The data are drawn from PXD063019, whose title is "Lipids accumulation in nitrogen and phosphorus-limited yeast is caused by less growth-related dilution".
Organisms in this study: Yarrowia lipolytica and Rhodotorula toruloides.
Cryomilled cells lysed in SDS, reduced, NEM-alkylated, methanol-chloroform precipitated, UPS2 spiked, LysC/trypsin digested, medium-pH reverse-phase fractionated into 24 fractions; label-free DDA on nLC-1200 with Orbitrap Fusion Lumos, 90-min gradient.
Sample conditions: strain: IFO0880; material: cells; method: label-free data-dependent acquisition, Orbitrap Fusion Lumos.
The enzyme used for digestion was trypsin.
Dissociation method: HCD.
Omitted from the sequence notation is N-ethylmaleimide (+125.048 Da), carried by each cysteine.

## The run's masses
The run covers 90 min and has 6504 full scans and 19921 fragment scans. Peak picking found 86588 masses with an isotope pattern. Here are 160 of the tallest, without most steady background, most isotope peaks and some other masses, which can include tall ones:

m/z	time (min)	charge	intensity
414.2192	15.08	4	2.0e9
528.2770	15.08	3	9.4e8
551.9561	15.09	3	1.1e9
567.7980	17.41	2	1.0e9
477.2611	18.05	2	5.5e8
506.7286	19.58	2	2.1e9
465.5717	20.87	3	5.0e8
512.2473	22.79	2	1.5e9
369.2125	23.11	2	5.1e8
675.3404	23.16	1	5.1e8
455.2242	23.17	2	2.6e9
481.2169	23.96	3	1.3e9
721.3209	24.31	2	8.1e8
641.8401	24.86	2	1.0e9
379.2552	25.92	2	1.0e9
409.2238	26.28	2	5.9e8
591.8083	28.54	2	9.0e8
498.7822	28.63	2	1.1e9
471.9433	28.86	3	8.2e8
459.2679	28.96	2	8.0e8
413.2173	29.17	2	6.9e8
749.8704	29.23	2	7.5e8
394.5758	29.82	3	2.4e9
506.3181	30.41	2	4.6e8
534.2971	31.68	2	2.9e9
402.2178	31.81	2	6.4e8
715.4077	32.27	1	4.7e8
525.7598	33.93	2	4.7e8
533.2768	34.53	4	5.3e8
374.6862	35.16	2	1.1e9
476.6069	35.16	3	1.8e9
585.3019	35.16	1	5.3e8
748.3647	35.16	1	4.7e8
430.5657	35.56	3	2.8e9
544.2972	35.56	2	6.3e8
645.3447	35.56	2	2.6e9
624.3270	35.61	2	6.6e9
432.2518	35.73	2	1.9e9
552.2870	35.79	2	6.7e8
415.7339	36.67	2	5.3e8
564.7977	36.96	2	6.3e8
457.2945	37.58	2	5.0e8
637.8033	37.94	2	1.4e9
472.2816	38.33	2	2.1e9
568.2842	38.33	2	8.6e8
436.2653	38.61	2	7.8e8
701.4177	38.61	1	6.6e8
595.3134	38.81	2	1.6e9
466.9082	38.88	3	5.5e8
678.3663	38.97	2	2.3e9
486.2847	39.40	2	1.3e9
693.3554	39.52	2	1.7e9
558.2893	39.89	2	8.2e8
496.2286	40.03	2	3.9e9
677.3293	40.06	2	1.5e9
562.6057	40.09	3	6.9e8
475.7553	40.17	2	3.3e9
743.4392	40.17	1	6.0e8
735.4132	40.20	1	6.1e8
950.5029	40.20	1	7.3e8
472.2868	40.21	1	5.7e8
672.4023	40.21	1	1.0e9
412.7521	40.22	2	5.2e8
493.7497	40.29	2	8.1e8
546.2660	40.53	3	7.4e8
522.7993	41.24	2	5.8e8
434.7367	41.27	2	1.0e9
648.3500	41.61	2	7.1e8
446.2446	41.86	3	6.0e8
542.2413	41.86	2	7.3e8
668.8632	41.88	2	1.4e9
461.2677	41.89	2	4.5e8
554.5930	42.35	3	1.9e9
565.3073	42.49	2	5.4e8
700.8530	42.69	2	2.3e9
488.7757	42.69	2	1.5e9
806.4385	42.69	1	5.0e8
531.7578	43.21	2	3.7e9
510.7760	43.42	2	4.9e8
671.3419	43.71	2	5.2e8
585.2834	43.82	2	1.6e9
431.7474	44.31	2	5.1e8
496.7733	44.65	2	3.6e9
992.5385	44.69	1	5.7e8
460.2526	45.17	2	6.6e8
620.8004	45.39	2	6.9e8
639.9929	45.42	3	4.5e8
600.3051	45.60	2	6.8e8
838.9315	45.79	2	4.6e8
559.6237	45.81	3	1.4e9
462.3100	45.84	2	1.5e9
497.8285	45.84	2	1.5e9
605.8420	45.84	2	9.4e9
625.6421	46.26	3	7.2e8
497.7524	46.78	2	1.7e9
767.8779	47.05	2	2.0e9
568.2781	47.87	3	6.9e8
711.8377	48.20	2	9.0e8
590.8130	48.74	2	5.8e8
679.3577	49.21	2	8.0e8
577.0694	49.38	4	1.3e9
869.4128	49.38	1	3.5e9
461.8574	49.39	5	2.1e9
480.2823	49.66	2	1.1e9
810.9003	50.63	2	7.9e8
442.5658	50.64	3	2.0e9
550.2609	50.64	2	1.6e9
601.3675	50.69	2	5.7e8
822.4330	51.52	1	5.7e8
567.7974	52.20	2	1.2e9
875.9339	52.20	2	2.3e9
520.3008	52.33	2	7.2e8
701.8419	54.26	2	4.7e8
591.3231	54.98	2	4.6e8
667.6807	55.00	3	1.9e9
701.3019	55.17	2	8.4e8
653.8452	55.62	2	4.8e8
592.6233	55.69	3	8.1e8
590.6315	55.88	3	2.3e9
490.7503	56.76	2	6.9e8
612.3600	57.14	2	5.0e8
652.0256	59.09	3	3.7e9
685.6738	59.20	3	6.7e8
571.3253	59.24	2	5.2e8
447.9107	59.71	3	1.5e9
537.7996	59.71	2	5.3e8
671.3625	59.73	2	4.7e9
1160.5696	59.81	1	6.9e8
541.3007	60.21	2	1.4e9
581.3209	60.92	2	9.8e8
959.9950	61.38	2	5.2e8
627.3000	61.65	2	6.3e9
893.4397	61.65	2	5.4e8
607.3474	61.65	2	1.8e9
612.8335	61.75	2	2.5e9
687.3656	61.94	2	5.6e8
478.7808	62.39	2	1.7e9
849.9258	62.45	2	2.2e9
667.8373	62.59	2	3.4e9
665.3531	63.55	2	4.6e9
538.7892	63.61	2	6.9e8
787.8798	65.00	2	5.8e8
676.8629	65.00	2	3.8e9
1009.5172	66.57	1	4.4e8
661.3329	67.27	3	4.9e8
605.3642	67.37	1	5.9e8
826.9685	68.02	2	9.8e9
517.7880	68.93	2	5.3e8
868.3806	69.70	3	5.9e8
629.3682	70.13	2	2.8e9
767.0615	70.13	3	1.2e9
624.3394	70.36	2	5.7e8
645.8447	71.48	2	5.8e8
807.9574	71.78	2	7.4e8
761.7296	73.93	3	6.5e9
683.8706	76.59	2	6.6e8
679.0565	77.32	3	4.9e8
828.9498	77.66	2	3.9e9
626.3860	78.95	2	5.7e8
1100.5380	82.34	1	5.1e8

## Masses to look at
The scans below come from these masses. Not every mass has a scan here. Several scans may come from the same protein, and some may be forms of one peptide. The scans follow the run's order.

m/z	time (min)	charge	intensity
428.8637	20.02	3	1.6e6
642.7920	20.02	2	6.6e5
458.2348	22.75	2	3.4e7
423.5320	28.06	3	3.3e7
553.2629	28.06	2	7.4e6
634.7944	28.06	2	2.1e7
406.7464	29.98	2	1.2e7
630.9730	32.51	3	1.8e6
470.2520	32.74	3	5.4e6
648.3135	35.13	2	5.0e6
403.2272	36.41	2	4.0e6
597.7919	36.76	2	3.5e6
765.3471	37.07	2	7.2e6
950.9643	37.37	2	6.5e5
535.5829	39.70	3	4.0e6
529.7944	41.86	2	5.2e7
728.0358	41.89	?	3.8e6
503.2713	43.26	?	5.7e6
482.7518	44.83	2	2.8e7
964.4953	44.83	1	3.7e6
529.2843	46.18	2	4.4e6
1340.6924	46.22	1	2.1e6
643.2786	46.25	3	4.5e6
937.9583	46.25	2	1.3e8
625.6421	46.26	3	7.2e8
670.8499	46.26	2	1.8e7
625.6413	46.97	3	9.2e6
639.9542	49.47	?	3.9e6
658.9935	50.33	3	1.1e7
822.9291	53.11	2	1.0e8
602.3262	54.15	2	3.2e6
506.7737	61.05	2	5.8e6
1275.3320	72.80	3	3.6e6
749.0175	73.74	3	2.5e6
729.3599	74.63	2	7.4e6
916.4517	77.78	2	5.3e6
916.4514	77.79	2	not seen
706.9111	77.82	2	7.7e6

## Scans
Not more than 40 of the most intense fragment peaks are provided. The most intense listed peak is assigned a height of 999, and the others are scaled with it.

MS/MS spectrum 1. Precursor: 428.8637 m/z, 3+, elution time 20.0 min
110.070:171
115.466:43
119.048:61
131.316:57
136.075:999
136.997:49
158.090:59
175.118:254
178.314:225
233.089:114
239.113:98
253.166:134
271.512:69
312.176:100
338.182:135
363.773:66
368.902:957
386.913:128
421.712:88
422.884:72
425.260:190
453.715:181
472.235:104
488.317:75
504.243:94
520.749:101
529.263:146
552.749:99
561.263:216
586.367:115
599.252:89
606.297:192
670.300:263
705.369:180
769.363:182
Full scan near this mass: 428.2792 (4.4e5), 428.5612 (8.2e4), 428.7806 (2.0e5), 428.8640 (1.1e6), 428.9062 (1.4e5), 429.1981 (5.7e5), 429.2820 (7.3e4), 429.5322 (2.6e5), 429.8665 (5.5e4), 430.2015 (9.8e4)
Ions assigned: {"136.075": "Y immonium", "670.300": "y5", "175.118": "y1", "561.263": "y9^2", "606.297": "y5-CH4SO", "769.363": "y6", "453.715": "y7^2", "705.369": "y6-CH4SO", "110.070": "H immonium", "529.263": "y9-CH4SO^2", "338.182": "y2", "552.749": "y9-NH3^2", "239.113": "int TH", "504.243": "y8^2", "599.252": "y4", "158.090": "y1-NH3"}
Interpretation: YNTHVANM(ox)YR - confident, 99%
From: a variant or close relative of Arf-GAP domain-containing protein (Rt10032_c01g0020, A0A511K6P2)

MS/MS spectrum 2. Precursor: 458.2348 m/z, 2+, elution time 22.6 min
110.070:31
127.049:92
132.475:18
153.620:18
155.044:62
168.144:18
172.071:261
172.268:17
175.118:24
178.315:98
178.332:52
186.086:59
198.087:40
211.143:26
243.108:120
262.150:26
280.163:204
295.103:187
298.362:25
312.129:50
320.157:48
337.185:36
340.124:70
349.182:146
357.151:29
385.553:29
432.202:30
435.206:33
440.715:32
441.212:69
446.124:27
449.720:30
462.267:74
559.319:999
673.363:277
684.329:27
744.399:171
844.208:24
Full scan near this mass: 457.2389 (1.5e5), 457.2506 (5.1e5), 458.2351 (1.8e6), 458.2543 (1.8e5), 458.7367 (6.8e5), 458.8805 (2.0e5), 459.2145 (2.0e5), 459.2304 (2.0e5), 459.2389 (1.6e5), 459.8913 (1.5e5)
Ions assigned: {"559.319": "y5", "673.363": "y6", "172.071": "b2", "280.163": "y5^2", "744.399": "y7", "349.182": "y3", "243.108": "b3", "462.267": "y4", "340.124": "b4-NH3", "155.044": "b2-NH3", "186.086": "int NA", "337.185": "y6^2", "449.720": "precursor-NH3^2", "357.151": "b4", "211.143": "int PL", "262.150": "y2", "175.118": "y1"}
Interpretation: GNANPLSSR - confident, 99%
From: Arf-GAP domain-containing protein (Rt10032_c01g0020, A0A511K6P2)

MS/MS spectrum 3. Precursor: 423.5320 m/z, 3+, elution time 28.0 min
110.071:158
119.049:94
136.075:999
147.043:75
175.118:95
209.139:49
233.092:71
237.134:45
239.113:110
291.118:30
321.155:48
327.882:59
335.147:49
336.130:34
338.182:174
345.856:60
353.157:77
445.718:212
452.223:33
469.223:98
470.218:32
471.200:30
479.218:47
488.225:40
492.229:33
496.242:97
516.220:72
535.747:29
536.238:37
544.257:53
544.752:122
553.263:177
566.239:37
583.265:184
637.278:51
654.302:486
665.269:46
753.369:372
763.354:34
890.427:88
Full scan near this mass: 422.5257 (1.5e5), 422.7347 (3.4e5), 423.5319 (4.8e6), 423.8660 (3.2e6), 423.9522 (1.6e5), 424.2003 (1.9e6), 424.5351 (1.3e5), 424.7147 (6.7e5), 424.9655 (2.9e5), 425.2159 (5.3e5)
Against scan 1, this peptide measures about 16.00 Da lighter. The peaks in common include that scan's y1 and y2. Moved by the same mass, divided by the ion's charge: scan 1's y4 to 583.265, y5 to 654.302, y6 to 753.369, y7^2 to 445.718, y8^2 to 496.242.
Ions assigned: {"136.075": "Y immonium", "654.302": "y5", "753.369": "y6", "445.718": "y7^2", "583.265": "y4", "553.263": "y9^2", "338.182": "y2", "110.071": "H immonium", "544.752": "y9-NH3^2", "239.113": "int TH", "469.223": "y3", "496.242": "y8^2", "175.118": "y1", "890.427": "y7", "353.157": "int NTH", "516.220": "b4", "544.257": "y9-H2O^2", "637.278": "y5-NH3", "209.139": "int HV-CO", "335.147": "int NTH-H2O", "321.155": "y2-NH3", "237.134": "int HV", "488.225": "a4", "566.239": "y4-NH3", "452.223": "int NTHV"}
Interpretation: YNTHVANMYR - confident, 99%
From: a variant or close relative of Arf-GAP domain-containing protein (Rt10032_c01g0020, A0A511K6P2)

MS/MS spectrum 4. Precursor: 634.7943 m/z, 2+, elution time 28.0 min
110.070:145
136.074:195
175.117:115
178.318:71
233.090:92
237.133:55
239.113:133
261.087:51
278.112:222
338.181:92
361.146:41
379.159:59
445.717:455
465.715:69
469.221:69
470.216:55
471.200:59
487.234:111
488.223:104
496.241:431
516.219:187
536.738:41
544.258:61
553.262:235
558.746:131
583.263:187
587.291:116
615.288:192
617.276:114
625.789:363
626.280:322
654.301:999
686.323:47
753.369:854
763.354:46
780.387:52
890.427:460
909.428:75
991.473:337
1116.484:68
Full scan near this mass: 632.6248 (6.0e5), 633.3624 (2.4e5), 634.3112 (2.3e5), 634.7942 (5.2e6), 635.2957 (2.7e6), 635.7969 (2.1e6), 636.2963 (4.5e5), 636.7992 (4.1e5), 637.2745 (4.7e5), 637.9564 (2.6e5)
Same neutral mass as scan 3, in a different charge state and at about the same time. The peaks in common include scan 3's y3, y4, y5, y6, y7, y7^2, y8^2 and y9^2.
Ions assigned: {"654.301": "y5", "753.369": "y6", "890.427": "y7", "445.717": "y7^2", "496.241": "y8^2", "625.789": "precursor-H2O^2", "991.473": "y8", "626.280": "precursor-NH3^2", "553.262": "y9^2", "278.112": "b2", "136.074": "Y immonium", "615.288": "b5", "516.219": "b4", "583.263": "y4", "110.070": "H immonium", "239.113": "int TH", "587.291": "a5", "175.117": "y1", "487.234": "y8-H2O^2", "488.223": "a4", "338.181": "y2", "469.221": "y3", "544.258": "y9-H2O^2", "379.159": "b3", "237.133": "int HV", "261.087": "b2-NH3", "686.323": "b6", "361.146": "b3-H2O"}
Interpretation: YNTHVANMYR - confident, 99%
From: a variant or close relative of Arf-GAP domain-containing protein (Rt10032_c01g0020, A0A511K6P2)

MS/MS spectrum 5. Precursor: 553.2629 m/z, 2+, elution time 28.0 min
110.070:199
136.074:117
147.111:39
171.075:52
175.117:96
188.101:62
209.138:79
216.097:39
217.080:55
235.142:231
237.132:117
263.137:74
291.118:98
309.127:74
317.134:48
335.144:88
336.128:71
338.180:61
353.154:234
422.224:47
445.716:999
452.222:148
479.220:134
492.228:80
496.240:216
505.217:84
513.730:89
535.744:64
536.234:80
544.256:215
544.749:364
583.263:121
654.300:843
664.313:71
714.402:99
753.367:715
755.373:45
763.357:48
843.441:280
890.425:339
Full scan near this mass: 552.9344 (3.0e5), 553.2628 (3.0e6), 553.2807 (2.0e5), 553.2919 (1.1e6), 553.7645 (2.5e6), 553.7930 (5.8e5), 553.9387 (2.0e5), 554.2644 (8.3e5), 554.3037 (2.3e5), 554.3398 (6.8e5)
Against scan 4, this peptide measures about 163.06 Da lighter. The two peak together, so the shorter may have broken off the longer in the ion source. The peaks in common include scan 4's y1, y2, y4, y5, y6, y7, y7^2 and y8^2. Shifted by that mass: scan 4's b3 to 216.097 (b2 here), b4 to 353.154 (b3 here), b5 to 452.222 (b4 here).
Ions assigned: {"445.716": "y7^2", "654.300": "y5", "753.367": "y6", "544.749": "precursor-NH3^2", "890.425": "y7", "353.154": "b3", "496.240": "y8^2", "544.256": "precursor-H2O^2", "110.070": "H immonium", "452.222": "b4", "583.263": "y4", "136.074": "Y immonium", "237.132": "int HV", "175.117": "y1", "335.144": "b3-H2O", "209.138": "int HV-CO", "336.128": "b3-NH3", "188.101": "a2", "338.180": "y2", "216.097": "b2"}
Interpretation: NTHVANMYR - confident, 99%
From: a variant or close relative of Arf-GAP domain-containing protein (Rt10032_c01g0020, A0A511K6P2)

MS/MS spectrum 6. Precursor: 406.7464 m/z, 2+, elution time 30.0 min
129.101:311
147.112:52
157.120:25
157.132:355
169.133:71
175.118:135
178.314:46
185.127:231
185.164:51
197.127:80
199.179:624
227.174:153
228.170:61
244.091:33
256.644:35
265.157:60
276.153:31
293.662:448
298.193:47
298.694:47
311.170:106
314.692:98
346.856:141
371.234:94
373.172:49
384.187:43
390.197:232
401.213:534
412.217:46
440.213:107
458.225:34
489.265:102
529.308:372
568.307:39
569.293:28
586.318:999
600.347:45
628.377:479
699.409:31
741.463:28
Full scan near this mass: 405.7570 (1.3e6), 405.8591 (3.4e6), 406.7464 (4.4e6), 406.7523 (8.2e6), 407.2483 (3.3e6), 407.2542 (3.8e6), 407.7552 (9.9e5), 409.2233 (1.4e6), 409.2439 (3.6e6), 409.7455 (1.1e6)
Ions assigned: {"586.318": "y5", "199.179": "a2", "293.662": "y5^2", "129.101": "y1-H2O", "390.197": "y3", "227.174": "b2", "440.213": "int PVNE", "311.170": "int PVN", "489.265": "y4", "197.127": "int PV", "169.133": "int PV-CO", "147.112": "y1", "373.172": "y3-NH3", "568.307": "y5-H2O", "244.091": "int NE", "276.153": "y2", "569.293": "y5-NH3"}
Interpretation: ILPVNEK - confident, 99%
From: Ubiquitin carboxyl-terminal hydrolase (RHTO0S_19e00188g, A0A061BF51)

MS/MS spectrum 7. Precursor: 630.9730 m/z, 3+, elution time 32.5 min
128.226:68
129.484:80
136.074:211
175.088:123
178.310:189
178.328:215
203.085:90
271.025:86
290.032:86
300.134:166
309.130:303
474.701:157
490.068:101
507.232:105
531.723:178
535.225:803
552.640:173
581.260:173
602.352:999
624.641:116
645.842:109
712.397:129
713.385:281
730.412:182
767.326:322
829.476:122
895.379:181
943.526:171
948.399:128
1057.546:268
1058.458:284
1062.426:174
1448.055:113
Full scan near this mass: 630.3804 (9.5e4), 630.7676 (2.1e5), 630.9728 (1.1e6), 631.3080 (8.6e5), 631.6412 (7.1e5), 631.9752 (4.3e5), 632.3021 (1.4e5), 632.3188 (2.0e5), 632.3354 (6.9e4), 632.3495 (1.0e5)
Ions assigned: {"602.352": "y6", "535.225": "b5", "309.130": "b3", "713.385": "y7-NH3", "1057.546": "y10", "730.412": "y7", "531.723": "b9^2", "1062.426": "b9", "581.260": "b10^2", "943.526": "y9", "300.134": "int PW(ox)", "474.701": "b8^2", "712.397": "y7-H2O", "948.399": "b8", "829.476": "y8", "507.232": "a5"}
Interpretation: HGNPEPW(ox)NNVQPGTLSK - unlikely, 35%
From: NADH dehydrogenase [ubiquinone] 1 alpha subcomplex subunit 4 (Rt10032_c01g0047, A0A511K6Q5), if the peptide is right

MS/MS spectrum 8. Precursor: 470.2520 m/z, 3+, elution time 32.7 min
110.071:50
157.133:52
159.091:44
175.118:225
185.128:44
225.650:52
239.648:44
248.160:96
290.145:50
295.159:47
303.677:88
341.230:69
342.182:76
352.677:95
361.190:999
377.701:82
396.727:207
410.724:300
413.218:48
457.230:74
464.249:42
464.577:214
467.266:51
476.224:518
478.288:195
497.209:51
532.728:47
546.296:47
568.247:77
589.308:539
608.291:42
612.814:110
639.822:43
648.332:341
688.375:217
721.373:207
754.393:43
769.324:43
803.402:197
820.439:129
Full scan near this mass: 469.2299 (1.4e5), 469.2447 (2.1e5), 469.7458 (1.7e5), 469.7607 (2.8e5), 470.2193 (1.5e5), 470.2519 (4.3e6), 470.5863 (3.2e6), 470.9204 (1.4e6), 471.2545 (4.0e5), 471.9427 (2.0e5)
Ions assigned: {"361.190": "b6^2", "589.308": "y4", "476.224": "y3", "648.332": "y10^2", "410.724": "b7^2", "175.118": "y1", "688.375": "y5", "464.577": "precursor-NH3^3", "721.373": "b6", "803.402": "y6", "478.288": "b4", "820.439": "b7", "612.814": "y9^2", "352.677": "b6-NH3^2", "303.677": "b5^2", "457.230": "y7-H2O^2", "341.230": "b3", "157.133": "a2", "467.266": "b8^2", "110.071": "H immonium", "290.145": "y2", "295.159": "y4^2", "239.648": "b4^2", "185.128": "b2", "159.091": "W immonium", "639.822": "y10-NH3^2", "464.249": "precursor-H2O^3"}
Interpretation: LARHQDVIWDR - confident, 99%
From: NADH dehydrogenase [ubiquinone] 1 alpha subcomplex subunit 4 (Rt10032_c01g0047, A0A511K6Q5)

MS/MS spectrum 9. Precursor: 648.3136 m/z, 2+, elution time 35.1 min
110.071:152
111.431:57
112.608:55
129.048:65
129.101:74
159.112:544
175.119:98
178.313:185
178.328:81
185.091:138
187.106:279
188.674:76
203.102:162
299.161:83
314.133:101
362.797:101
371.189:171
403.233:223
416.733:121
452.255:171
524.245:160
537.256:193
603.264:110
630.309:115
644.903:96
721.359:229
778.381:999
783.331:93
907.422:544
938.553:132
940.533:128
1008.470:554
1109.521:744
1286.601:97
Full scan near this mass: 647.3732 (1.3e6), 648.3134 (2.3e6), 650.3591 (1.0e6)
Ions assigned: {"778.381": "y7", "1109.521": "y10", "1008.470": "y9", "159.112": "a2", "907.422": "y8", "187.106": "b2", "721.359": "y6", "371.189": "b4-H2O", "203.102": "int TT", "185.091": "int TT-H2O", "175.119": "y1"}
Interpretation: SVTTEGGNFVER - confident, 99%
From: Ubiquitin carboxyl-terminal hydrolase (RHTO0S_19e00188g, A0A061BF51)

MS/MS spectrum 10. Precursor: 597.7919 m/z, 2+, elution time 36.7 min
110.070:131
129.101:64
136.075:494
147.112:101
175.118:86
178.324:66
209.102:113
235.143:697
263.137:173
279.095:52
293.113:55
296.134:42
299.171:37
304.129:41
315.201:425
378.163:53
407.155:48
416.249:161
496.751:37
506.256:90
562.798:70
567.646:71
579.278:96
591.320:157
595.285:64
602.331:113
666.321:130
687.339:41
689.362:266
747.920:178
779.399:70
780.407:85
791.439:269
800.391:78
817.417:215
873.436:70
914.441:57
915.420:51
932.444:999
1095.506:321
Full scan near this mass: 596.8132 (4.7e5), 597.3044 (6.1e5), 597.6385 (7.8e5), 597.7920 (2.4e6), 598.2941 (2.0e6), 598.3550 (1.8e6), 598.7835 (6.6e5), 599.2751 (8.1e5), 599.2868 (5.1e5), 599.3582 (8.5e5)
Ions assigned: {"932.444": "y8", "235.143": "a2", "136.075": "Y immonium", "315.201": "y3", "1095.506": "y9", "689.362": "y6", "817.417": "y7", "263.137": "b2", "416.249": "y4", "602.331": "y5", "147.112": "y1", "800.391": "y7-NH3", "129.101": "y1-H2O", "914.441": "y8-H2O", "378.163": "b3", "279.095": "int YD", "915.420": "y8-NH3", "407.155": "int YDQ"}
Interpretation: VYDQSWTPAK - confident, 99%
From: Proteophosphoglycan ppg4 (FGENESH: predicted gene_5.253, A0A0K3CE47)

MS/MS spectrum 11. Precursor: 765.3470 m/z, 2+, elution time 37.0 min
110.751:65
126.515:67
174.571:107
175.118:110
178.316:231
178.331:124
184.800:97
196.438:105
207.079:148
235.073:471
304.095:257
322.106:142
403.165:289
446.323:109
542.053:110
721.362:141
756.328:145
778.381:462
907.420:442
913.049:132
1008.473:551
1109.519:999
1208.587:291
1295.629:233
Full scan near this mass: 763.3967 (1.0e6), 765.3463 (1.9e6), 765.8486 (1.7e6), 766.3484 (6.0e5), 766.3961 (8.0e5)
Compared with scan 9, this peptide measures about 234.07 Da heavier. Recurring here: that scan's y1, y6, y7, y8, y9 and y10.
Ions assigned: {"1109.519": "y10", "1008.473": "y9", "235.073": "b2", "778.381": "y7", "907.420": "y8", "1208.587": "y11", "403.165": "b4-H2O", "304.095": "b3-H2O", "1295.629": "y12", "207.079": "a2", "322.106": "b3", "721.362": "y6", "175.118": "y1"}
Interpretation: M(ox)SSVTTEGGNFVER - confident, 99%
From: Ubiquitin carboxyl-terminal hydrolase (RHTO0S_19e00188g, A0A061BF51)

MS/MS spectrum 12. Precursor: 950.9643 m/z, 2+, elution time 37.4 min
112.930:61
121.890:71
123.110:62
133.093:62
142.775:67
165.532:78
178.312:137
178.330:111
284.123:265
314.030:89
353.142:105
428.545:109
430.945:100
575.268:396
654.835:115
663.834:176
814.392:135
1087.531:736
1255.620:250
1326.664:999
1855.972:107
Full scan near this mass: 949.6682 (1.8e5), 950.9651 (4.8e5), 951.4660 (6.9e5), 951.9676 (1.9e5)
Ions assigned: {"1326.664": "b14", "1087.531": "b11", "575.268": "y6", "284.123": "int PAD", "1255.620": "b13", "663.834": "b14^2", "814.392": "y9", "654.835": "b14-H2O^2"}
Interpretation: SRLPASSTSAEPAAPADSVS - possible, 60%
From: BY PROTMAP: gi|472581914|gb|EMS19622.1| tetratricopeptide repeat containing protein [Rhodosporidium toruloides NP11] gi|647394959|emb|CDR36195.1| RHTO0S01e16336g1_1 [Rhodosporidium toruloides] (FGENESH: predicted gene_1.747, A0A0K3CCJ5), if the peptide is right

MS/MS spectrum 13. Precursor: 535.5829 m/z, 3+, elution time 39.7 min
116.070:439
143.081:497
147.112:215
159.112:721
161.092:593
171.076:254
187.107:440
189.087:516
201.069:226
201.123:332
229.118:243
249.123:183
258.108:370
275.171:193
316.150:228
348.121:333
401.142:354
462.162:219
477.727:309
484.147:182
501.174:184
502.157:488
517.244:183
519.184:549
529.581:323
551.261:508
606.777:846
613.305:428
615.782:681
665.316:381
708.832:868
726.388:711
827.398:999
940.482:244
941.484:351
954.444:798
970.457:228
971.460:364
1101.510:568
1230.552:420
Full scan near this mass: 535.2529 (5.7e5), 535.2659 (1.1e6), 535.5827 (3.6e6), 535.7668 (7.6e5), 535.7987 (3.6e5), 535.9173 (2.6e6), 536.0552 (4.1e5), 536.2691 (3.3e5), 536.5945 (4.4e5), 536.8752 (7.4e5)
Ions assigned: {"708.832": "y12^2", "606.777": "y10-H2O^2", "954.444": "y8", "159.112": "int SV-CO", "726.388": "y7", "615.782": "y10^2", "161.092": "a2", "1101.510": "y9", "189.087": "b2", "551.261": "y9^2", "187.107": "int SV", "1230.552": "y10", "665.316": "y11^2", "258.108": "b3-H2O", "201.123": "int VE-CO", "529.581": "precursor-H2O^3", "477.727": "y8^2", "171.076": "b2-H2O", "229.118": "int VE", "316.150": "int SVE", "147.112": "y1", "275.171": "y2"}
Interpretation: STSVEFCGGTHVQK - confident, 99%
From: Alanine--tRNA ligase (FGENESH: predicted gene_2.62, A0A0K3C8S3)

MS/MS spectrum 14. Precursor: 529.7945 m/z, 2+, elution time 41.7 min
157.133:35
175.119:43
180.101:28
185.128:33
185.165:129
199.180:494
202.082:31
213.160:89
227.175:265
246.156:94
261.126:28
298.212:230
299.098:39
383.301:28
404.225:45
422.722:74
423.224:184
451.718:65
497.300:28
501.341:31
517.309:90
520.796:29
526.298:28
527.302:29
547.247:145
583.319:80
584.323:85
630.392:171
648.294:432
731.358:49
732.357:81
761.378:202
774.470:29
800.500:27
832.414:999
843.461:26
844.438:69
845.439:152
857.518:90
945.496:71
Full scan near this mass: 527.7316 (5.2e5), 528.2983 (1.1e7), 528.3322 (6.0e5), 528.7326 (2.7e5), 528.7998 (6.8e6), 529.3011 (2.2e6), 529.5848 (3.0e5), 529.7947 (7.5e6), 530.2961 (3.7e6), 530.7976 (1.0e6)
Ions assigned: {"832.414": "y8", "199.180": "a2", "648.294": "y6", "227.175": "b2", "298.212": "b3", "761.378": "y7", "547.247": "y5", "246.156": "y2", "945.496": "y9", "175.119": "y1", "157.133": "int IA-CO", "185.128": "int IA"}
Interpretation: IIAITGEDAR - confident, 99%
From: Alanine--tRNA ligase (FGENESH: predicted gene_2.62, A0A0K3C8S3)

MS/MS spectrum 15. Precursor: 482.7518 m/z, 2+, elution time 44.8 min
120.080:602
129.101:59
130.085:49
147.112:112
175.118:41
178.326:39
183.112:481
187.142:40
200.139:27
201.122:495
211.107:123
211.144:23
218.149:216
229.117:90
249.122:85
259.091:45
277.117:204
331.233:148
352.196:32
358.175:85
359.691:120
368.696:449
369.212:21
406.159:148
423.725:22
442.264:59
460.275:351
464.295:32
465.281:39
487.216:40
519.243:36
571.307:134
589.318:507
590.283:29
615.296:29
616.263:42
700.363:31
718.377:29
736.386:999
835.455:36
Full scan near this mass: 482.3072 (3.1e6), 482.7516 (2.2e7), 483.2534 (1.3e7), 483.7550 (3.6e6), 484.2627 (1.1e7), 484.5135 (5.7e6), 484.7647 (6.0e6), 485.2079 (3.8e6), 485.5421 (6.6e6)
Ions assigned: {"736.386": "y6", "120.080": "F immonium", "589.318": "y5", "201.122": "a2", "368.696": "y6^2", "460.275": "y4", "218.149": "y2", "277.117": "int FE", "331.233": "y3", "406.159": "int FEE", "571.307": "y5-H2O", "211.107": "b2-H2O", "359.691": "y6-H2O^2", "147.112": "y1", "229.117": "b2", "358.175": "b3-H2O", "249.122": "int FE-CO", "442.264": "y4-H2O", "129.101": "y1-H2O", "130.085": "y1-NH3", "259.091": "int EE", "616.263": "b5-H2O", "487.216": "b4-H2O", "519.243": "int FEEI", "835.455": "y7", "718.377": "y6-H2O", "200.139": "y2-H2O"}
Interpretation: EVFEEIAK - confident, 99%
From: DnaJ homolog 1, mitochondrial (Rt10032_c07g3392, A0A511KHG6)

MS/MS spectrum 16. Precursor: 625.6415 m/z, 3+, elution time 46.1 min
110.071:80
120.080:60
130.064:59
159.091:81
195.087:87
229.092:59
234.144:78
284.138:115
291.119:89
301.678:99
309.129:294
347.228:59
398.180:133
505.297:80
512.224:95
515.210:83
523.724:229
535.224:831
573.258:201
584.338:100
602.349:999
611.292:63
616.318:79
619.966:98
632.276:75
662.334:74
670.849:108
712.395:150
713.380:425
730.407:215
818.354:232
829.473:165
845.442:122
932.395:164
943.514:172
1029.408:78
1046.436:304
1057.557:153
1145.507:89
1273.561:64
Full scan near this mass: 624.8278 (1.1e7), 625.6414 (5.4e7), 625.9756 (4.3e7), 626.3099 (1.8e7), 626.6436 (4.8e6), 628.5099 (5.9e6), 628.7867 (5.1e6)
Ions assigned: {"602.349": "y6", "535.224": "b5", "713.380": "y7-NH3", "1046.436": "b9", "309.129": "b3", "818.354": "b7", "523.724": "b9^2", "730.407": "y7", "573.258": "b10^2", "943.514": "y9", "829.473": "y8", "932.395": "b8", "1057.557": "y10", "712.395": "y7-H2O", "398.180": "int PWN", "284.138": "int PW", "670.849": "y12^2", "584.338": "y6-H2O", "301.678": "y6^2", "619.966": "precursor-NH3^3", "512.224": "int PWNN", "1145.507": "b10", "291.119": "b3-H2O", "195.087": "b2", "515.210": "b9-NH3^2", "159.091": "W immonium", "110.071": "H immonium", "505.297": "y5", "1029.408": "b9-NH3", "234.144": "y2", "632.276": "b6", "662.334": "y12-NH3^2", "1273.561": "b11", "611.292": "int PWNNV", "229.092": "int NN", "347.228": "y3"}
Interpretation: HGNPEPWNNVQPGTLSK - confident, 99%
From: NADH dehydrogenase [ubiquinone] 1 alpha subcomplex subunit 4 (Rt10032_c01g0047, A0A511K6Q5)

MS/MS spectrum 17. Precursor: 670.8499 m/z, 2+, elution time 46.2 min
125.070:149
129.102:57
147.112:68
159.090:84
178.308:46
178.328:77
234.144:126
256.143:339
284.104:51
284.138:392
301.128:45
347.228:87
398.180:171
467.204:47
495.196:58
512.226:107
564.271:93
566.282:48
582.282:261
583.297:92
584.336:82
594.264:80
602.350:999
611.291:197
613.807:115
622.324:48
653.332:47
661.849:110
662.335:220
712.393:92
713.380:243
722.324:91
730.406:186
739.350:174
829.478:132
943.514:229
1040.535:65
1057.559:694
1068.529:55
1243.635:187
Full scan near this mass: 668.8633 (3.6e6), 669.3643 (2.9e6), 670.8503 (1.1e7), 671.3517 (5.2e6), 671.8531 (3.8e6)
Compared with scan 16, the neutral mass is about 534.22 Da lighter. The two peak together, so the shorter may have broken off the longer in the ion source. The peaks in common include that scan's y2, y3, y6, y7, y8, y9 and y10. Moved by the same mass: that scan's b7 to 284.138 (b2 here), b8 to 398.180 (b3 here), b9 to 512.226 (b4 here), b10 to 611.291 (b5 here), b11 to 739.350 (b6 here).
Ions assigned: {"602.350": "y6", "1057.559": "y10", "284.138": "b2", "256.143": "a2", "713.380": "y7-NH3", "943.514": "y9", "662.335": "precursor-NH3^2", "611.291": "b5", "1243.635": "y11", "730.406": "y7", "739.350": "b6", "398.180": "b3", "829.478": "y8", "234.144": "y2", "613.807": "y11-NH3^2", "661.849": "precursor-H2O^2", "512.226": "b4", "583.297": "a5", "712.393": "y7-H2O", "722.324": "b6-NH3", "347.228": "y3", "159.090": "W immonium", "584.336": "y6-H2O", "594.264": "b5-NH3", "147.112": "y1", "1040.535": "y10-NH3", "495.196": "b4-NH3", "129.102": "y1-H2O", "622.324": "y11^2", "301.128": "int WN"}
Interpretation: PWNNVQPGTLSK - confident, 99%
From: NADH dehydrogenase [ubiquinone] 1 alpha subcomplex subunit 4 (Rt10032_c01g0047, A0A511K6Q5)

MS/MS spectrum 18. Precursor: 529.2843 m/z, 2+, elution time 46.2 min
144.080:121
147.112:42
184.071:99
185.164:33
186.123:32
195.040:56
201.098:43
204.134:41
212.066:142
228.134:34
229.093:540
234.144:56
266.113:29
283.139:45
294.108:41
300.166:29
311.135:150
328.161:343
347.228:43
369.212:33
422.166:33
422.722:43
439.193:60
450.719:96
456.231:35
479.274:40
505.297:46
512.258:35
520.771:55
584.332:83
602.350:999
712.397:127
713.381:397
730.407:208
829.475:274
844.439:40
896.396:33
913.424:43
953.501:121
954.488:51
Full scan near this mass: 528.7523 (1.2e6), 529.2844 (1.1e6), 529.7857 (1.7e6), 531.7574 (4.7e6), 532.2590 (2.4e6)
Relative to scan 17, the neutral mass is about 283.13 Da lighter. Recurring here: that scan's y1, y2, y3, y6, y7 and y8. Moved by the same mass: that scan's b4 to 229.093 (b2 here), b5 to 328.161 (b3 here).
Ions assigned: {"602.350": "y6", "229.093": "b2", "713.381": "y7-NH3", "328.161": "b3", "829.475": "y8", "730.407": "y7", "311.135": "b3-NH3", "212.066": "b2-NH3", "712.397": "y7-H2O", "439.193": "b4-NH3", "234.144": "y2", "520.771": "precursor-NH3^2", "505.297": "y5", "283.139": "int QPG", "347.228": "y3", "201.098": "a2", "147.112": "y1", "228.134": "int VQ", "369.212": "int PGTL", "300.166": "a3"}
Interpretation: NNVQPGTLSK - confident, 99%
From: NADH dehydrogenase [ubiquinone] 1 alpha subcomplex subunit 4 (Rt10032_c01g0047, A0A511K6Q5)

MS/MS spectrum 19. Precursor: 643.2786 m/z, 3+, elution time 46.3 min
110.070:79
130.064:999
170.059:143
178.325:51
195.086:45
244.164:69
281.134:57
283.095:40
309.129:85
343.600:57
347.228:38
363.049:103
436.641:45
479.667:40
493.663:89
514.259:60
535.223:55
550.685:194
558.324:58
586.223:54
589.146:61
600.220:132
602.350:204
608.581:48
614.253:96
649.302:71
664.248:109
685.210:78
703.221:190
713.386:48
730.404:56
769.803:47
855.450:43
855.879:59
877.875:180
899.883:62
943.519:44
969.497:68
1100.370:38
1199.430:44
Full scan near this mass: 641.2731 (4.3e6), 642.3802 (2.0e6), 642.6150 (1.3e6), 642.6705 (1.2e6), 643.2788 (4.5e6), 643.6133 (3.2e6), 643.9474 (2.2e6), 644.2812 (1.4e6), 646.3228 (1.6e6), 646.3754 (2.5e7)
Ions assigned: {"602.350": "y6", "309.129": "b3", "110.070": "H immonium", "281.134": "a3", "730.404": "y7", "713.386": "y7-NH3", "195.086": "b2", "943.519": "y9", "347.228": "y3"}
Interpretation: HGNPEPWNNVQPGTLSK + an iron(III) ion in place of three protons (+52.911 Da) (site open) - possible, 40%
From: NADH dehydrogenase [ubiquinone] 1 alpha subcomplex subunit 4 (Rt10032_c01g0047, A0A511K6Q5), if the peptide is right

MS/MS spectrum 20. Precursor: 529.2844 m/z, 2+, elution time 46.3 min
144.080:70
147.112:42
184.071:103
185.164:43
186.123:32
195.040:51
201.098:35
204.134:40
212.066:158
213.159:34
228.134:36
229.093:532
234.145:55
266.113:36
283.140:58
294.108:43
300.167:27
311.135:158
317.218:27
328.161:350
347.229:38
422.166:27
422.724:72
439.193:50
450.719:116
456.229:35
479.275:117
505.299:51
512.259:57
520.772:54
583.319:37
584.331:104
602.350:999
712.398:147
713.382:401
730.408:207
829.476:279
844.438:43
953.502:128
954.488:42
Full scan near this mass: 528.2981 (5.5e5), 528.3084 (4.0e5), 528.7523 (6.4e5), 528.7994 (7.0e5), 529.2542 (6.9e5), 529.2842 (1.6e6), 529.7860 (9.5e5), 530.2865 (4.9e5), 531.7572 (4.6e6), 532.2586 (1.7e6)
The same precursor as scan 18 and at about the same time. The peaks in common include that scan's b3, y1, y2, y3, y5, y6, y7 and y8.
Ions assigned: {"602.350": "y6", "229.093": "b2", "713.382": "y7-NH3", "328.161": "b3", "829.476": "y8", "730.408": "y7", "311.135": "b3-NH3", "212.066": "b2-NH3", "712.398": "y7-H2O", "283.140": "int QPG", "234.145": "y2", "520.772": "precursor-NH3^2", "505.299": "y5", "439.193": "b4-NH3", "147.112": "y1", "347.229": "y3", "228.134": "int VQ", "201.098": "a2", "300.167": "a3"}
Interpretation: NNVQPGTLSK - confident, 99%
From: NADH dehydrogenase [ubiquinone] 1 alpha subcomplex subunit 4 (Rt10032_c01g0047, A0A511K6Q5)

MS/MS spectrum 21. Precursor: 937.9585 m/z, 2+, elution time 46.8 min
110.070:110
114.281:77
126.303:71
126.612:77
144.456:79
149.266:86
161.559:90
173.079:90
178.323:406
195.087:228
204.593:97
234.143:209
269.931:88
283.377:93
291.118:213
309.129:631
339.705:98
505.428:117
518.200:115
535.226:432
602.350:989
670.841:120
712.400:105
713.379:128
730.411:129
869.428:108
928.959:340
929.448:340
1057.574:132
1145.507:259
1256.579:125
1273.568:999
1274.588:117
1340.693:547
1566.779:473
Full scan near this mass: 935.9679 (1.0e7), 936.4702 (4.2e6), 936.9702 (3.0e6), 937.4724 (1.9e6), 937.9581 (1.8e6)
Same neutral mass as scan 16, in a different charge state. The peaks in common include scan 16's b5, b10, b11, y2, y6, y7, y10 and y12^2.
Ions assigned: {"1273.568": "b11", "602.350": "y6", "309.129": "b3", "1340.693": "y12", "1566.779": "y14", "535.226": "b5", "928.959": "precursor-H2O^2", "929.448": "precursor-NH3^2", "1145.507": "b10", "195.087": "b2", "291.118": "b3-H2O", "234.143": "y2", "1057.574": "y10", "730.411": "y7", "713.379": "y7-NH3", "670.841": "y12^2", "518.200": "b5-NH3", "110.070": "H immonium", "869.428": "y16^2", "712.400": "y7-H2O"}
Interpretation: HGNPEPWNNVQPGTLSK - confident, 99%
From: NADH dehydrogenase [ubiquinone] 1 alpha subcomplex subunit 4 (Rt10032_c01g0047, A0A511K6Q5)

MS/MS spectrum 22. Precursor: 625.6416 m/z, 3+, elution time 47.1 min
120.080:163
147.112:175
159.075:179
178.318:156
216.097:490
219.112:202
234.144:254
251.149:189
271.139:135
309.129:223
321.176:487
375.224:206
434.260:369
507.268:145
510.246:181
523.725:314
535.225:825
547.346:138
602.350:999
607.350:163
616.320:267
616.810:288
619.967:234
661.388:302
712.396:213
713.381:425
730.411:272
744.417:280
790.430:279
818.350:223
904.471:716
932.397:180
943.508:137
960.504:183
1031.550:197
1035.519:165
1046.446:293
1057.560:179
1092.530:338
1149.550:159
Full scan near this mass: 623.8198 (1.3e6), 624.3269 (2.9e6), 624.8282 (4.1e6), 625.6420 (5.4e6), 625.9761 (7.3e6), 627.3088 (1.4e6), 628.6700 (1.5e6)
The same precursor as scan 16. Recurring here: scan 16's b8, b9, b9^2, y2, y6, y7, y9 and y10.
Ions assigned: {"602.350": "y6", "535.225": "b5", "713.381": "y7-NH3", "523.725": "b9^2", "1046.446": "b9", "730.411": "y7", "234.144": "y2", "619.967": "precursor-NH3^3", "309.129": "b3", "818.350": "b7", "712.396": "y7-H2O", "932.397": "b8", "1057.560": "y10", "159.075": "int GT", "147.112": "y1", "943.508": "y9"}
Interpretation: HGNPEPWNNVQPGTLSK - confident, 99%
From: NADH dehydrogenase [ubiquinone] 1 alpha subcomplex subunit 4 (Rt10032_c01g0047, A0A511K6Q5)

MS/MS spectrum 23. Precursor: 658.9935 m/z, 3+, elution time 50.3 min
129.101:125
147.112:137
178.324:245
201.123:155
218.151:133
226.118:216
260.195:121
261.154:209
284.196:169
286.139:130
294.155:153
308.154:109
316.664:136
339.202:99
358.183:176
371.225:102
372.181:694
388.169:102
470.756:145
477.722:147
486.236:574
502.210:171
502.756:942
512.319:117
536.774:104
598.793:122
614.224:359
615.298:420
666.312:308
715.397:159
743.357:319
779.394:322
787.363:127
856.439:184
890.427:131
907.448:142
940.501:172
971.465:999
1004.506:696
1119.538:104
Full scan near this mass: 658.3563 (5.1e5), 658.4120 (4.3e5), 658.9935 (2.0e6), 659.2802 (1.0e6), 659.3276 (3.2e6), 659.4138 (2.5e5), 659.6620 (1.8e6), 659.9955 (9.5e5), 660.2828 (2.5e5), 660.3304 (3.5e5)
Ions assigned: {"971.465": "b8", "502.756": "y9^2", "1004.506": "y9", "372.181": "b6^2", "486.236": "b8^2", "615.298": "b5", "779.394": "y7", "743.357": "b6", "666.312": "y6", "226.118": "int PQ", "856.439": "b7", "940.501": "y9-CH4SO", "502.210": "b4", "715.397": "y7-CH4SO", "201.123": "y2-NH3", "477.722": "b8-NH3^2", "470.756": "y9-CH4SO^2", "907.448": "y8", "147.112": "y1", "218.151": "y2", "890.427": "y8-NH3", "129.101": "y1-H2O", "598.793": "b10^2", "308.154": "b5^2", "1119.538": "y10", "388.169": "b3", "339.202": "int PQL"}
Interpretation: (ac)-AHHNIQLDPQLVM(ox)SDAK - confident, 99%
From: Hmg20b-like protein (Rt10032_c01g0308, A0A511K7G7)

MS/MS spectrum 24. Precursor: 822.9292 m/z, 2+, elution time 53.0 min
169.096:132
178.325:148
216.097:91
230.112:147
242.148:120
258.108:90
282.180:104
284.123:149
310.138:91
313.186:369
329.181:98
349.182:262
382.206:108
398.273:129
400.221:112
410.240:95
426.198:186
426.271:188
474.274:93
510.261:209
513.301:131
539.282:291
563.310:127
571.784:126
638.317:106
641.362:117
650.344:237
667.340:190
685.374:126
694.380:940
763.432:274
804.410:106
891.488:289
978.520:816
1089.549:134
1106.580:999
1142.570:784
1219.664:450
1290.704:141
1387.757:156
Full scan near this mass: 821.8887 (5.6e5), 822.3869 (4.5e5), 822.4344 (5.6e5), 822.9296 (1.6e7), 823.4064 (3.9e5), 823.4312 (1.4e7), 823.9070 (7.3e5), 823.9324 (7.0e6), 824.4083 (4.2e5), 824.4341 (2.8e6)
Ions assigned: {"1106.580": "y10", "694.380": "y13^2", "978.520": "y9", "1219.664": "y11", "313.186": "int ALQ", "539.282": "b6", "891.488": "y8", "763.432": "y7", "349.182": "y3", "650.344": "y6", "667.340": "b7", "426.198": "b5", "1387.757": "y13", "284.123": "int ADP", "230.112": "a3", "1290.704": "y12", "1089.549": "y10-NH3", "169.096": "int PA", "563.310": "y5", "685.374": "y13-H2O^2", "242.148": "int LQ", "400.221": "int ALQS", "282.180": "int PAL", "329.181": "int LQS", "410.240": "int PALQ", "216.097": "int QS", "258.108": "b3"}
Interpretation: AADPALQSQLSTISSR - confident, 99%
From: Arf-GAP domain-containing protein (Rt10032_c01g0020, A0A511K6P2)

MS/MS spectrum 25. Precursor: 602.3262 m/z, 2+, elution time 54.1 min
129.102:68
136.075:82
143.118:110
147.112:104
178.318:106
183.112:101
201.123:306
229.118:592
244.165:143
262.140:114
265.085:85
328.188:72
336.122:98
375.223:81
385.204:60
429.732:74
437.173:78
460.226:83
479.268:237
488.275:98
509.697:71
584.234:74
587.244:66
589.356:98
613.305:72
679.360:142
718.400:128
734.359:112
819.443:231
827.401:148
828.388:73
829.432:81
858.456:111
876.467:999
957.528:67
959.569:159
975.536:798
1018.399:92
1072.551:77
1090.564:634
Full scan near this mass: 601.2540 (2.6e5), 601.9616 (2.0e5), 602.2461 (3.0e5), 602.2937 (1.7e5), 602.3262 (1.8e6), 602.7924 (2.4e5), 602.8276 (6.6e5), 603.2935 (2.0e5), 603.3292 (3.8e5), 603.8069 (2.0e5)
Ions assigned: {"876.467": "y8", "975.536": "y9", "1090.564": "y10", "229.118": "b2", "201.123": "a2", "479.268": "y9-H2O^2", "819.443": "y7", "718.400": "y6", "262.140": "y2", "858.456": "y8-H2O", "147.112": "y1", "488.275": "y9^2", "589.356": "y5", "829.432": "b8", "375.223": "y3", "1072.551": "y10-H2O", "429.732": "y8-H2O^2", "328.188": "b3", "129.102": "y1-H2O", "957.528": "y9-H2O", "385.204": "b4"}
Interpretation: IDVGTETLIDK - confident, 99%
From: asparagine--tRNA ligase (FGENESH: predicted gene_2.193, A0A0K3C8H1)

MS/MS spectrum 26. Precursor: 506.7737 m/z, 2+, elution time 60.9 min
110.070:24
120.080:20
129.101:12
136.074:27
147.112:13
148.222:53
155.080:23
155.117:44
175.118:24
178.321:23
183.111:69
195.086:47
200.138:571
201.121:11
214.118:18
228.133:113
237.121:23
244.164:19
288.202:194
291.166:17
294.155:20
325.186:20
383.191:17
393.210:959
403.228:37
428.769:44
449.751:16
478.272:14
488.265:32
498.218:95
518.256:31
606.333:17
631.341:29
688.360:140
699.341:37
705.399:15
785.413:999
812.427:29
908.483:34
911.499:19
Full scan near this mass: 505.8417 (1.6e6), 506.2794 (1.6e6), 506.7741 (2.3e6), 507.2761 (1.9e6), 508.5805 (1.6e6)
Ions assigned: {"785.413": "y7", "393.210": "y7^2", "200.138": "a2", "288.202": "y2", "688.360": "y6", "228.133": "b2", "498.218": "int PGLDD", "403.228": "y3", "518.256": "y4", "631.341": "y5", "175.118": "y1", "155.080": "int PG", "325.186": "b3", "383.191": "int PGLD", "449.751": "y8^2"}
Interpretation: NLPGLDDLR - confident, 99%
From: a variant or close relative of Arf-GAP domain-containing protein (Rt10032_c01g0020, A0A511K6P2)

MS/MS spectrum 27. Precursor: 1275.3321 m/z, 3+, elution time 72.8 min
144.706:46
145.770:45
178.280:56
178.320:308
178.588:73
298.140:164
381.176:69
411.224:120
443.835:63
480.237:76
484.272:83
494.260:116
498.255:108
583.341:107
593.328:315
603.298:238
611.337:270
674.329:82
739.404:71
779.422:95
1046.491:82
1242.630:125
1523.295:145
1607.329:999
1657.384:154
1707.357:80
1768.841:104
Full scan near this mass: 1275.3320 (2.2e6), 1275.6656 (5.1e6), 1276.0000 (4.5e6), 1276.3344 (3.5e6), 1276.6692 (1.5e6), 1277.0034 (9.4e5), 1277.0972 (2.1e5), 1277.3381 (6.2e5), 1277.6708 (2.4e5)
Ions assigned: {"1607.329": "y31^2", "593.328": "b6-H2O", "611.337": "b6", "603.298": "y5", "298.140": "int PEA", "1523.295": "y29^2", "1242.630": "y12", "411.224": "b4", "494.260": "b5-H2O", "498.255": "int PEATV", "583.341": "a6", "1768.841": "y17", "779.422": "b8", "1046.491": "y10", "674.329": "y6", "1707.357": "y33^2"}
Interpretation: LPEATVPAPSIELAQPVVDKPEQTAPVAETAAPTEEK - possible, 60%
From: F-box domain-containing protein (AAT19DRAFT_10508, A0A2S9ZYX9), if the peptide is right

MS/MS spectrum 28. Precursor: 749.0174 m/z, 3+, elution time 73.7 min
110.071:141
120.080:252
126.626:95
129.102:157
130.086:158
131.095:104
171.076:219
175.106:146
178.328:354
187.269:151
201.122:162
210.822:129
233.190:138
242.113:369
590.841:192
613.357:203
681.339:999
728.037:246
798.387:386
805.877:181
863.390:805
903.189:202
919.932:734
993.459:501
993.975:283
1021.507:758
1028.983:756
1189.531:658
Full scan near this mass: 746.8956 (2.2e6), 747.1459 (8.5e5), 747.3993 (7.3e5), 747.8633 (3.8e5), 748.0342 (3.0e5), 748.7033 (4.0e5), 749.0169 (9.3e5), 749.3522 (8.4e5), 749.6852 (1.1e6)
Ions assigned: {"863.390": "y15^2", "1028.983": "y18^2", "919.932": "y16^2", "1189.531": "y10", "993.459": "y17^2", "242.113": "b3-H2O", "120.080": "F immonium", "171.076": "b2-H2O", "805.877": "y14^2", "110.071": "H immonium"}
Interpretation: TSAFLDLGNHPGEGWWTSNR - probable, 90%
From: Other/SCY1 protein kinase (AAT19DRAFT_15193, A0A2T0A6T6)

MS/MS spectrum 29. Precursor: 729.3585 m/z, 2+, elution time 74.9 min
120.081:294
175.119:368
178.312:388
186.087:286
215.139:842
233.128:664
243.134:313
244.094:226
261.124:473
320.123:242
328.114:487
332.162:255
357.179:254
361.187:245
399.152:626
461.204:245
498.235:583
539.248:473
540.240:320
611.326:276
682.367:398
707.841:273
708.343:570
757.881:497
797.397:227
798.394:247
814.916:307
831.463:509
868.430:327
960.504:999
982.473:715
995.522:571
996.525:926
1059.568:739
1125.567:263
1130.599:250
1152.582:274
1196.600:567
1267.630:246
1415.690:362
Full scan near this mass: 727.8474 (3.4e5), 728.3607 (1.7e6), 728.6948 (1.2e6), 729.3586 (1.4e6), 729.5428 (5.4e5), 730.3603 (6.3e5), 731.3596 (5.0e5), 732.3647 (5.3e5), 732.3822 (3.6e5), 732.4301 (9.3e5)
Ions assigned: {"960.504": "y8", "1059.568": "y9", "399.152": "b4", "831.463": "y7", "328.114": "b3", "175.119": "y1", "1130.599": "y10"}
Interpretation: DPDAVEATEELLR - probable, 90%
From: RHTO0S02e05798g1_1 (RHTO0S_02e05798g, A0A061APP4)
Looks chimeric with: ELANELVFDGINADAIHADR, charge 3, m/z 728.36; its peaks: b2 243.134, y3 361.187, y5 611.326, y6 682.367, y7 797.397, y8 868.430, y9 982.473, y11 1152.582

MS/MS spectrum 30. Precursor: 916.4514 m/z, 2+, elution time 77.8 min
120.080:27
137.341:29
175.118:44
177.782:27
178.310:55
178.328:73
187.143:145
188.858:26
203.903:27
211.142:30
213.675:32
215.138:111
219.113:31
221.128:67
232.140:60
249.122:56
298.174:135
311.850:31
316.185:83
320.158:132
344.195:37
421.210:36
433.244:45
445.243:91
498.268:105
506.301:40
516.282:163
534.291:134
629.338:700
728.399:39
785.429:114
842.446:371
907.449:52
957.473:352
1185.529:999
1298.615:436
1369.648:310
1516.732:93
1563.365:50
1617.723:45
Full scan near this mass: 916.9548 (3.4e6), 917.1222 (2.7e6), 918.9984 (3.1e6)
Ions assigned: {"1185.529": "y11", "629.338": "y6", "1298.615": "y12", "842.446": "y9", "957.473": "y10", "1369.648": "y13", "516.282": "b5-H2O", "187.143": "a2", "298.174": "b3-H2O", "534.291": "b5", "320.158": "int TFA", "785.429": "y8", "215.138": "b2", "316.185": "b3", "221.128": "int TF-CO", "232.140": "y2", "249.122": "int TF", "907.449": "precursor-H2O^2", "433.244": "int LTFA", "175.118": "y1", "728.399": "y7", "219.113": "int FA", "120.080": "F immonium"}
Interpretation: TLTFAICDGGVPSNVGR - confident, 99%
From: Alanine--tRNA ligase (FGENESH: predicted gene_2.62, A0A0K3C8S3)

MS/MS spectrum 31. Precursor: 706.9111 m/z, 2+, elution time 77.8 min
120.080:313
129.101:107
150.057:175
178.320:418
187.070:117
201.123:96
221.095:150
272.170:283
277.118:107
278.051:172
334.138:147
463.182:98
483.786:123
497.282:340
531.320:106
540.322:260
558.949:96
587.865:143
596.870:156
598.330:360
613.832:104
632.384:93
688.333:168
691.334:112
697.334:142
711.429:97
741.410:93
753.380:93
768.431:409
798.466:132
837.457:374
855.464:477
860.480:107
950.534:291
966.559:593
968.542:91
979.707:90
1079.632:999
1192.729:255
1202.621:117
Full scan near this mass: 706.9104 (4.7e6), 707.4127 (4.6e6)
Ions assigned: {"1079.632": "b11", "966.559": "b10", "540.322": "b11^2", "1192.729": "b12", "150.057": "y1", "596.870": "b12^2", "221.095": "y2", "587.865": "b12-H2O^2", "798.466": "b8", "483.786": "b10^2", "531.320": "b11-H2O^2", "711.429": "b7", "632.384": "b13^2"}
Interpretation: KPLISATSPALLAM - probable, 90%
From: Other/SCY1 protein kinase (AAT19DRAFT_15193, A0A2T0A6T6)

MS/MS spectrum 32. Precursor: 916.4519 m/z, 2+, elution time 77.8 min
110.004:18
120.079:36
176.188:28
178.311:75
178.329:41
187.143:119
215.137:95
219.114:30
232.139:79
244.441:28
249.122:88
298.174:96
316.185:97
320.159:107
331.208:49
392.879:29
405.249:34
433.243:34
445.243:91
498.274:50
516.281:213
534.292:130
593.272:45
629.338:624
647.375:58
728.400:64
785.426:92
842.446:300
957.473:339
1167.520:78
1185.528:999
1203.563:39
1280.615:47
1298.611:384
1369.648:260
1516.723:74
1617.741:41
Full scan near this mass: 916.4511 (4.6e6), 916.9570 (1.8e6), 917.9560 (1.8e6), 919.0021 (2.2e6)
The same precursor as scan 30 and at about the same time. Recurring here: scan 30's y6, y7, y8, y9, y10, y11, y12 and y13.
Ions assigned: {"1185.528": "y11", "629.338": "y6", "1298.611": "y12", "957.473": "y10", "842.446": "y9", "1369.648": "y13", "516.281": "b5-H2O", "534.292": "b5", "187.143": "a2", "320.159": "int TFA", "316.185": "b3", "298.174": "b3-H2O", "215.137": "b2", "785.426": "y8", "445.243": "y4", "249.122": "int TF", "232.139": "y2", "1167.520": "y11-H2O", "1516.723": "y14", "728.400": "y7", "647.375": "b6", "331.208": "y3", "1280.615": "y12-H2O", "593.272": "y11^2", "1617.741": "y15", "1203.563": "b11", "120.079": "F immonium", "433.243": "int LTFA", "219.114": "int FA"}
Interpretation: TLTFAICDGGVPSNVGR - confident, 99%
From: Alanine--tRNA ligase (FGENESH: predicted gene_2.62, A0A0K3C8S3)

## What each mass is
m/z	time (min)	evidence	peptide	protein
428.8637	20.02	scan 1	YNTHVANM(ox)YR	a variant or close relative of Arf-GAP domain-containing protein (A0A511K6P2)
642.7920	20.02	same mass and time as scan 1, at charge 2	YNTHVANM(ox)YR	a variant or close relative of Arf-GAP domain-containing protein (A0A511K6P2)
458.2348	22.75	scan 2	GNANPLSSR	Arf-GAP domain-containing protein (A0A511K6P2)
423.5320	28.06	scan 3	YNTHVANMYR	a variant or close relative of Arf-GAP domain-containing protein (A0A511K6P2)
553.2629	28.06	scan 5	NTHVANMYR	a variant or close relative of Arf-GAP domain-containing protein (A0A511K6P2)
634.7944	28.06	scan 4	YNTHVANMYR	a variant or close relative of Arf-GAP domain-containing protein (A0A511K6P2)
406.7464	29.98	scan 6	ILPVNEK	Ubiquitin carboxyl-terminal hydrolase (A0A061BF51)
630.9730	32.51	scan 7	HGNPEPW(ox)NNVQPGTLSK (only a guess)	NADH dehydrogenase [ubiquinone] 1 alpha subcomplex subunit 4 (A0A511K6Q5), if the peptide is right
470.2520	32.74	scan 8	LARHQDVIWDR	NADH dehydrogenase [ubiquinone] 1 alpha subcomplex subunit 4 (A0A511K6Q5)
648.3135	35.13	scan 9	SVTTEGGNFVER	Ubiquitin carboxyl-terminal hydrolase (A0A061BF51)
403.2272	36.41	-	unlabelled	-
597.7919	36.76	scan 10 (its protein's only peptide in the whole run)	VYDQSWTPAK	Proteophosphoglycan ppg4 (A0A0K3CE47) (rests on one peptide)
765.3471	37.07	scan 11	M(ox)SSVTTEGGNFVER	Ubiquitin carboxyl-terminal hydrolase (A0A061BF51)
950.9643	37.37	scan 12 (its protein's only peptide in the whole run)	SRLPASSTSAEPAAPADSVS (uncertain)	BY PROTMAP: gi|472581914|gb|EMS19622.1| tetratricopeptide repeat containing protein [Rhodosporidium toruloides NP11] gi|647394959|emb|CDR36195.1| RHTO0S01e16336g1_1 [Rhodosporidium toruloides] (A0A0K3CCJ5), if the peptide is right (rests on one peptide)
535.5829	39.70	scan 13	STSVEFCGGTHVQK	Alanine--tRNA ligase (A0A0K3C8S3)
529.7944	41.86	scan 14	IIAITGEDAR	Alanine--tRNA ligase (A0A0K3C8S3)
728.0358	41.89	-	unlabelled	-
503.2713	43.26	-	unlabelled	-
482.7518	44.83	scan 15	EVFEEIAK	DnaJ homolog 1, mitochondrial (A0A511KHG6)
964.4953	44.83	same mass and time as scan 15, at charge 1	EVFEEIAK	DnaJ homolog 1, mitochondrial (A0A511KHG6)
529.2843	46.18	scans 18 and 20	NNVQPGTLSK	NADH dehydrogenase [ubiquinone] 1 alpha subcomplex subunit 4 (A0A511K6Q5)
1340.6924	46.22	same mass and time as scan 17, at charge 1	PWNNVQPGTLSK	NADH dehydrogenase [ubiquinone] 1 alpha subcomplex subunit 4 (A0A511K6Q5)
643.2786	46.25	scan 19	HGNPEPWNNVQPGTLSK, carrying an iron(III) ion in place of three protons (+52.911 Da) at an undetermined site (only a guess)	NADH dehydrogenase [ubiquinone] 1 alpha subcomplex subunit 4 (A0A511K6Q5), if the peptide is right
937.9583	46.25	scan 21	HGNPEPWNNVQPGTLSK	NADH dehydrogenase [ubiquinone] 1 alpha subcomplex subunit 4 (A0A511K6Q5)
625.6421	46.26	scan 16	HGNPEPWNNVQPGTLSK	NADH dehydrogenase [ubiquinone] 1 alpha subcomplex subunit 4 (A0A511K6Q5)
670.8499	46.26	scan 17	PWNNVQPGTLSK	NADH dehydrogenase [ubiquinone] 1 alpha subcomplex subunit 4 (A0A511K6Q5)
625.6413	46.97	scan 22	HGNPEPWNNVQPGTLSK	NADH dehydrogenase [ubiquinone] 1 alpha subcomplex subunit 4 (A0A511K6Q5)
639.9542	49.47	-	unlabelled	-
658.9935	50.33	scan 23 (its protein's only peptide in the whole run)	(ac)-AHHNIQLDPQLVM(ox)SDAK	Hmg20b-like protein (A0A511K7G7) (rests on one peptide)
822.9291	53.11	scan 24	AADPALQSQLSTISSR	Arf-GAP domain-containing protein (A0A511K6P2)
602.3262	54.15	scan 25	IDVGTETLIDK	asparagine--tRNA ligase (A0A0K3C8H1)
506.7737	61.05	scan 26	NLPGLDDLR	a variant or close relative of Arf-GAP domain-containing protein (A0A511K6P2)
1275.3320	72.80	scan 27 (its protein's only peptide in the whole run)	LPEATVPAPSIELAQPVVDKPEQTAPVAETAAPTEEK (uncertain)	F-box domain-containing protein (A0A2S9ZYX9), if the peptide is right (rests on one peptide)
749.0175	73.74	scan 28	TSAFLDLGNHPGEGWWTSNR	Other/SCY1 protein kinase (A0A2T0A6T6)
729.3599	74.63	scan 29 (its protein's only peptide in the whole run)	DPDAVEATEELLR	RHTO0S02e05798g1_1 (A0A061APP4) (rests on one peptide)
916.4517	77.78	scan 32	TLTFAICDGGVPSNVGR	Alanine--tRNA ligase (A0A0K3C8S3)
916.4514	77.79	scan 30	TLTFAICDGGVPSNVGR	Alanine--tRNA ligase (A0A0K3C8S3)
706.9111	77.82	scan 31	KPLISATSPALLAM	Other/SCY1 protein kinase (A0A2T0A6T6)

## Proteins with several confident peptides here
- Scans 1, 2, 3, 4, 5, 24 and 26: 5 peptides of Arf-GAP domain-containing protein (Rt10032_c01g0020, A0A511K6P2) or of its close relatives.
- Scans 6, 9 and 11: 3 peptides of Ubiquitin carboxyl-terminal hydrolase (RHTO0S_19e00188g, A0A061BF51). These scans cover residues 210-223 and 345-351 of its 533 residues.
- Scans 8, 16, 17, 18, 20, 21 and 22: 4 peptides of NADH dehydrogenase [ubiquinone] 1 alpha subcomplex subunit 4 (Rt10032_c01g0047, A0A511K6Q5). These scans cover residues 63-90 of its 108 residues. Scans 7 and 19 may belong here too.
- Scans 13, 14, 30 and 32: 3 peptides of Alanine--tRNA ligase (FGENESH: predicted gene_2.62, A0A0K3C8S3). These scans cover residues 309-325, 719-732 and 754-763 of its 957 residues.
- Scans 28 and 31: 2 peptides of Other/SCY1 protein kinase (AAT19DRAFT_15193, A0A2T0A6T6). These scans cover residues 290-309 and 805-818 of its 986 residues.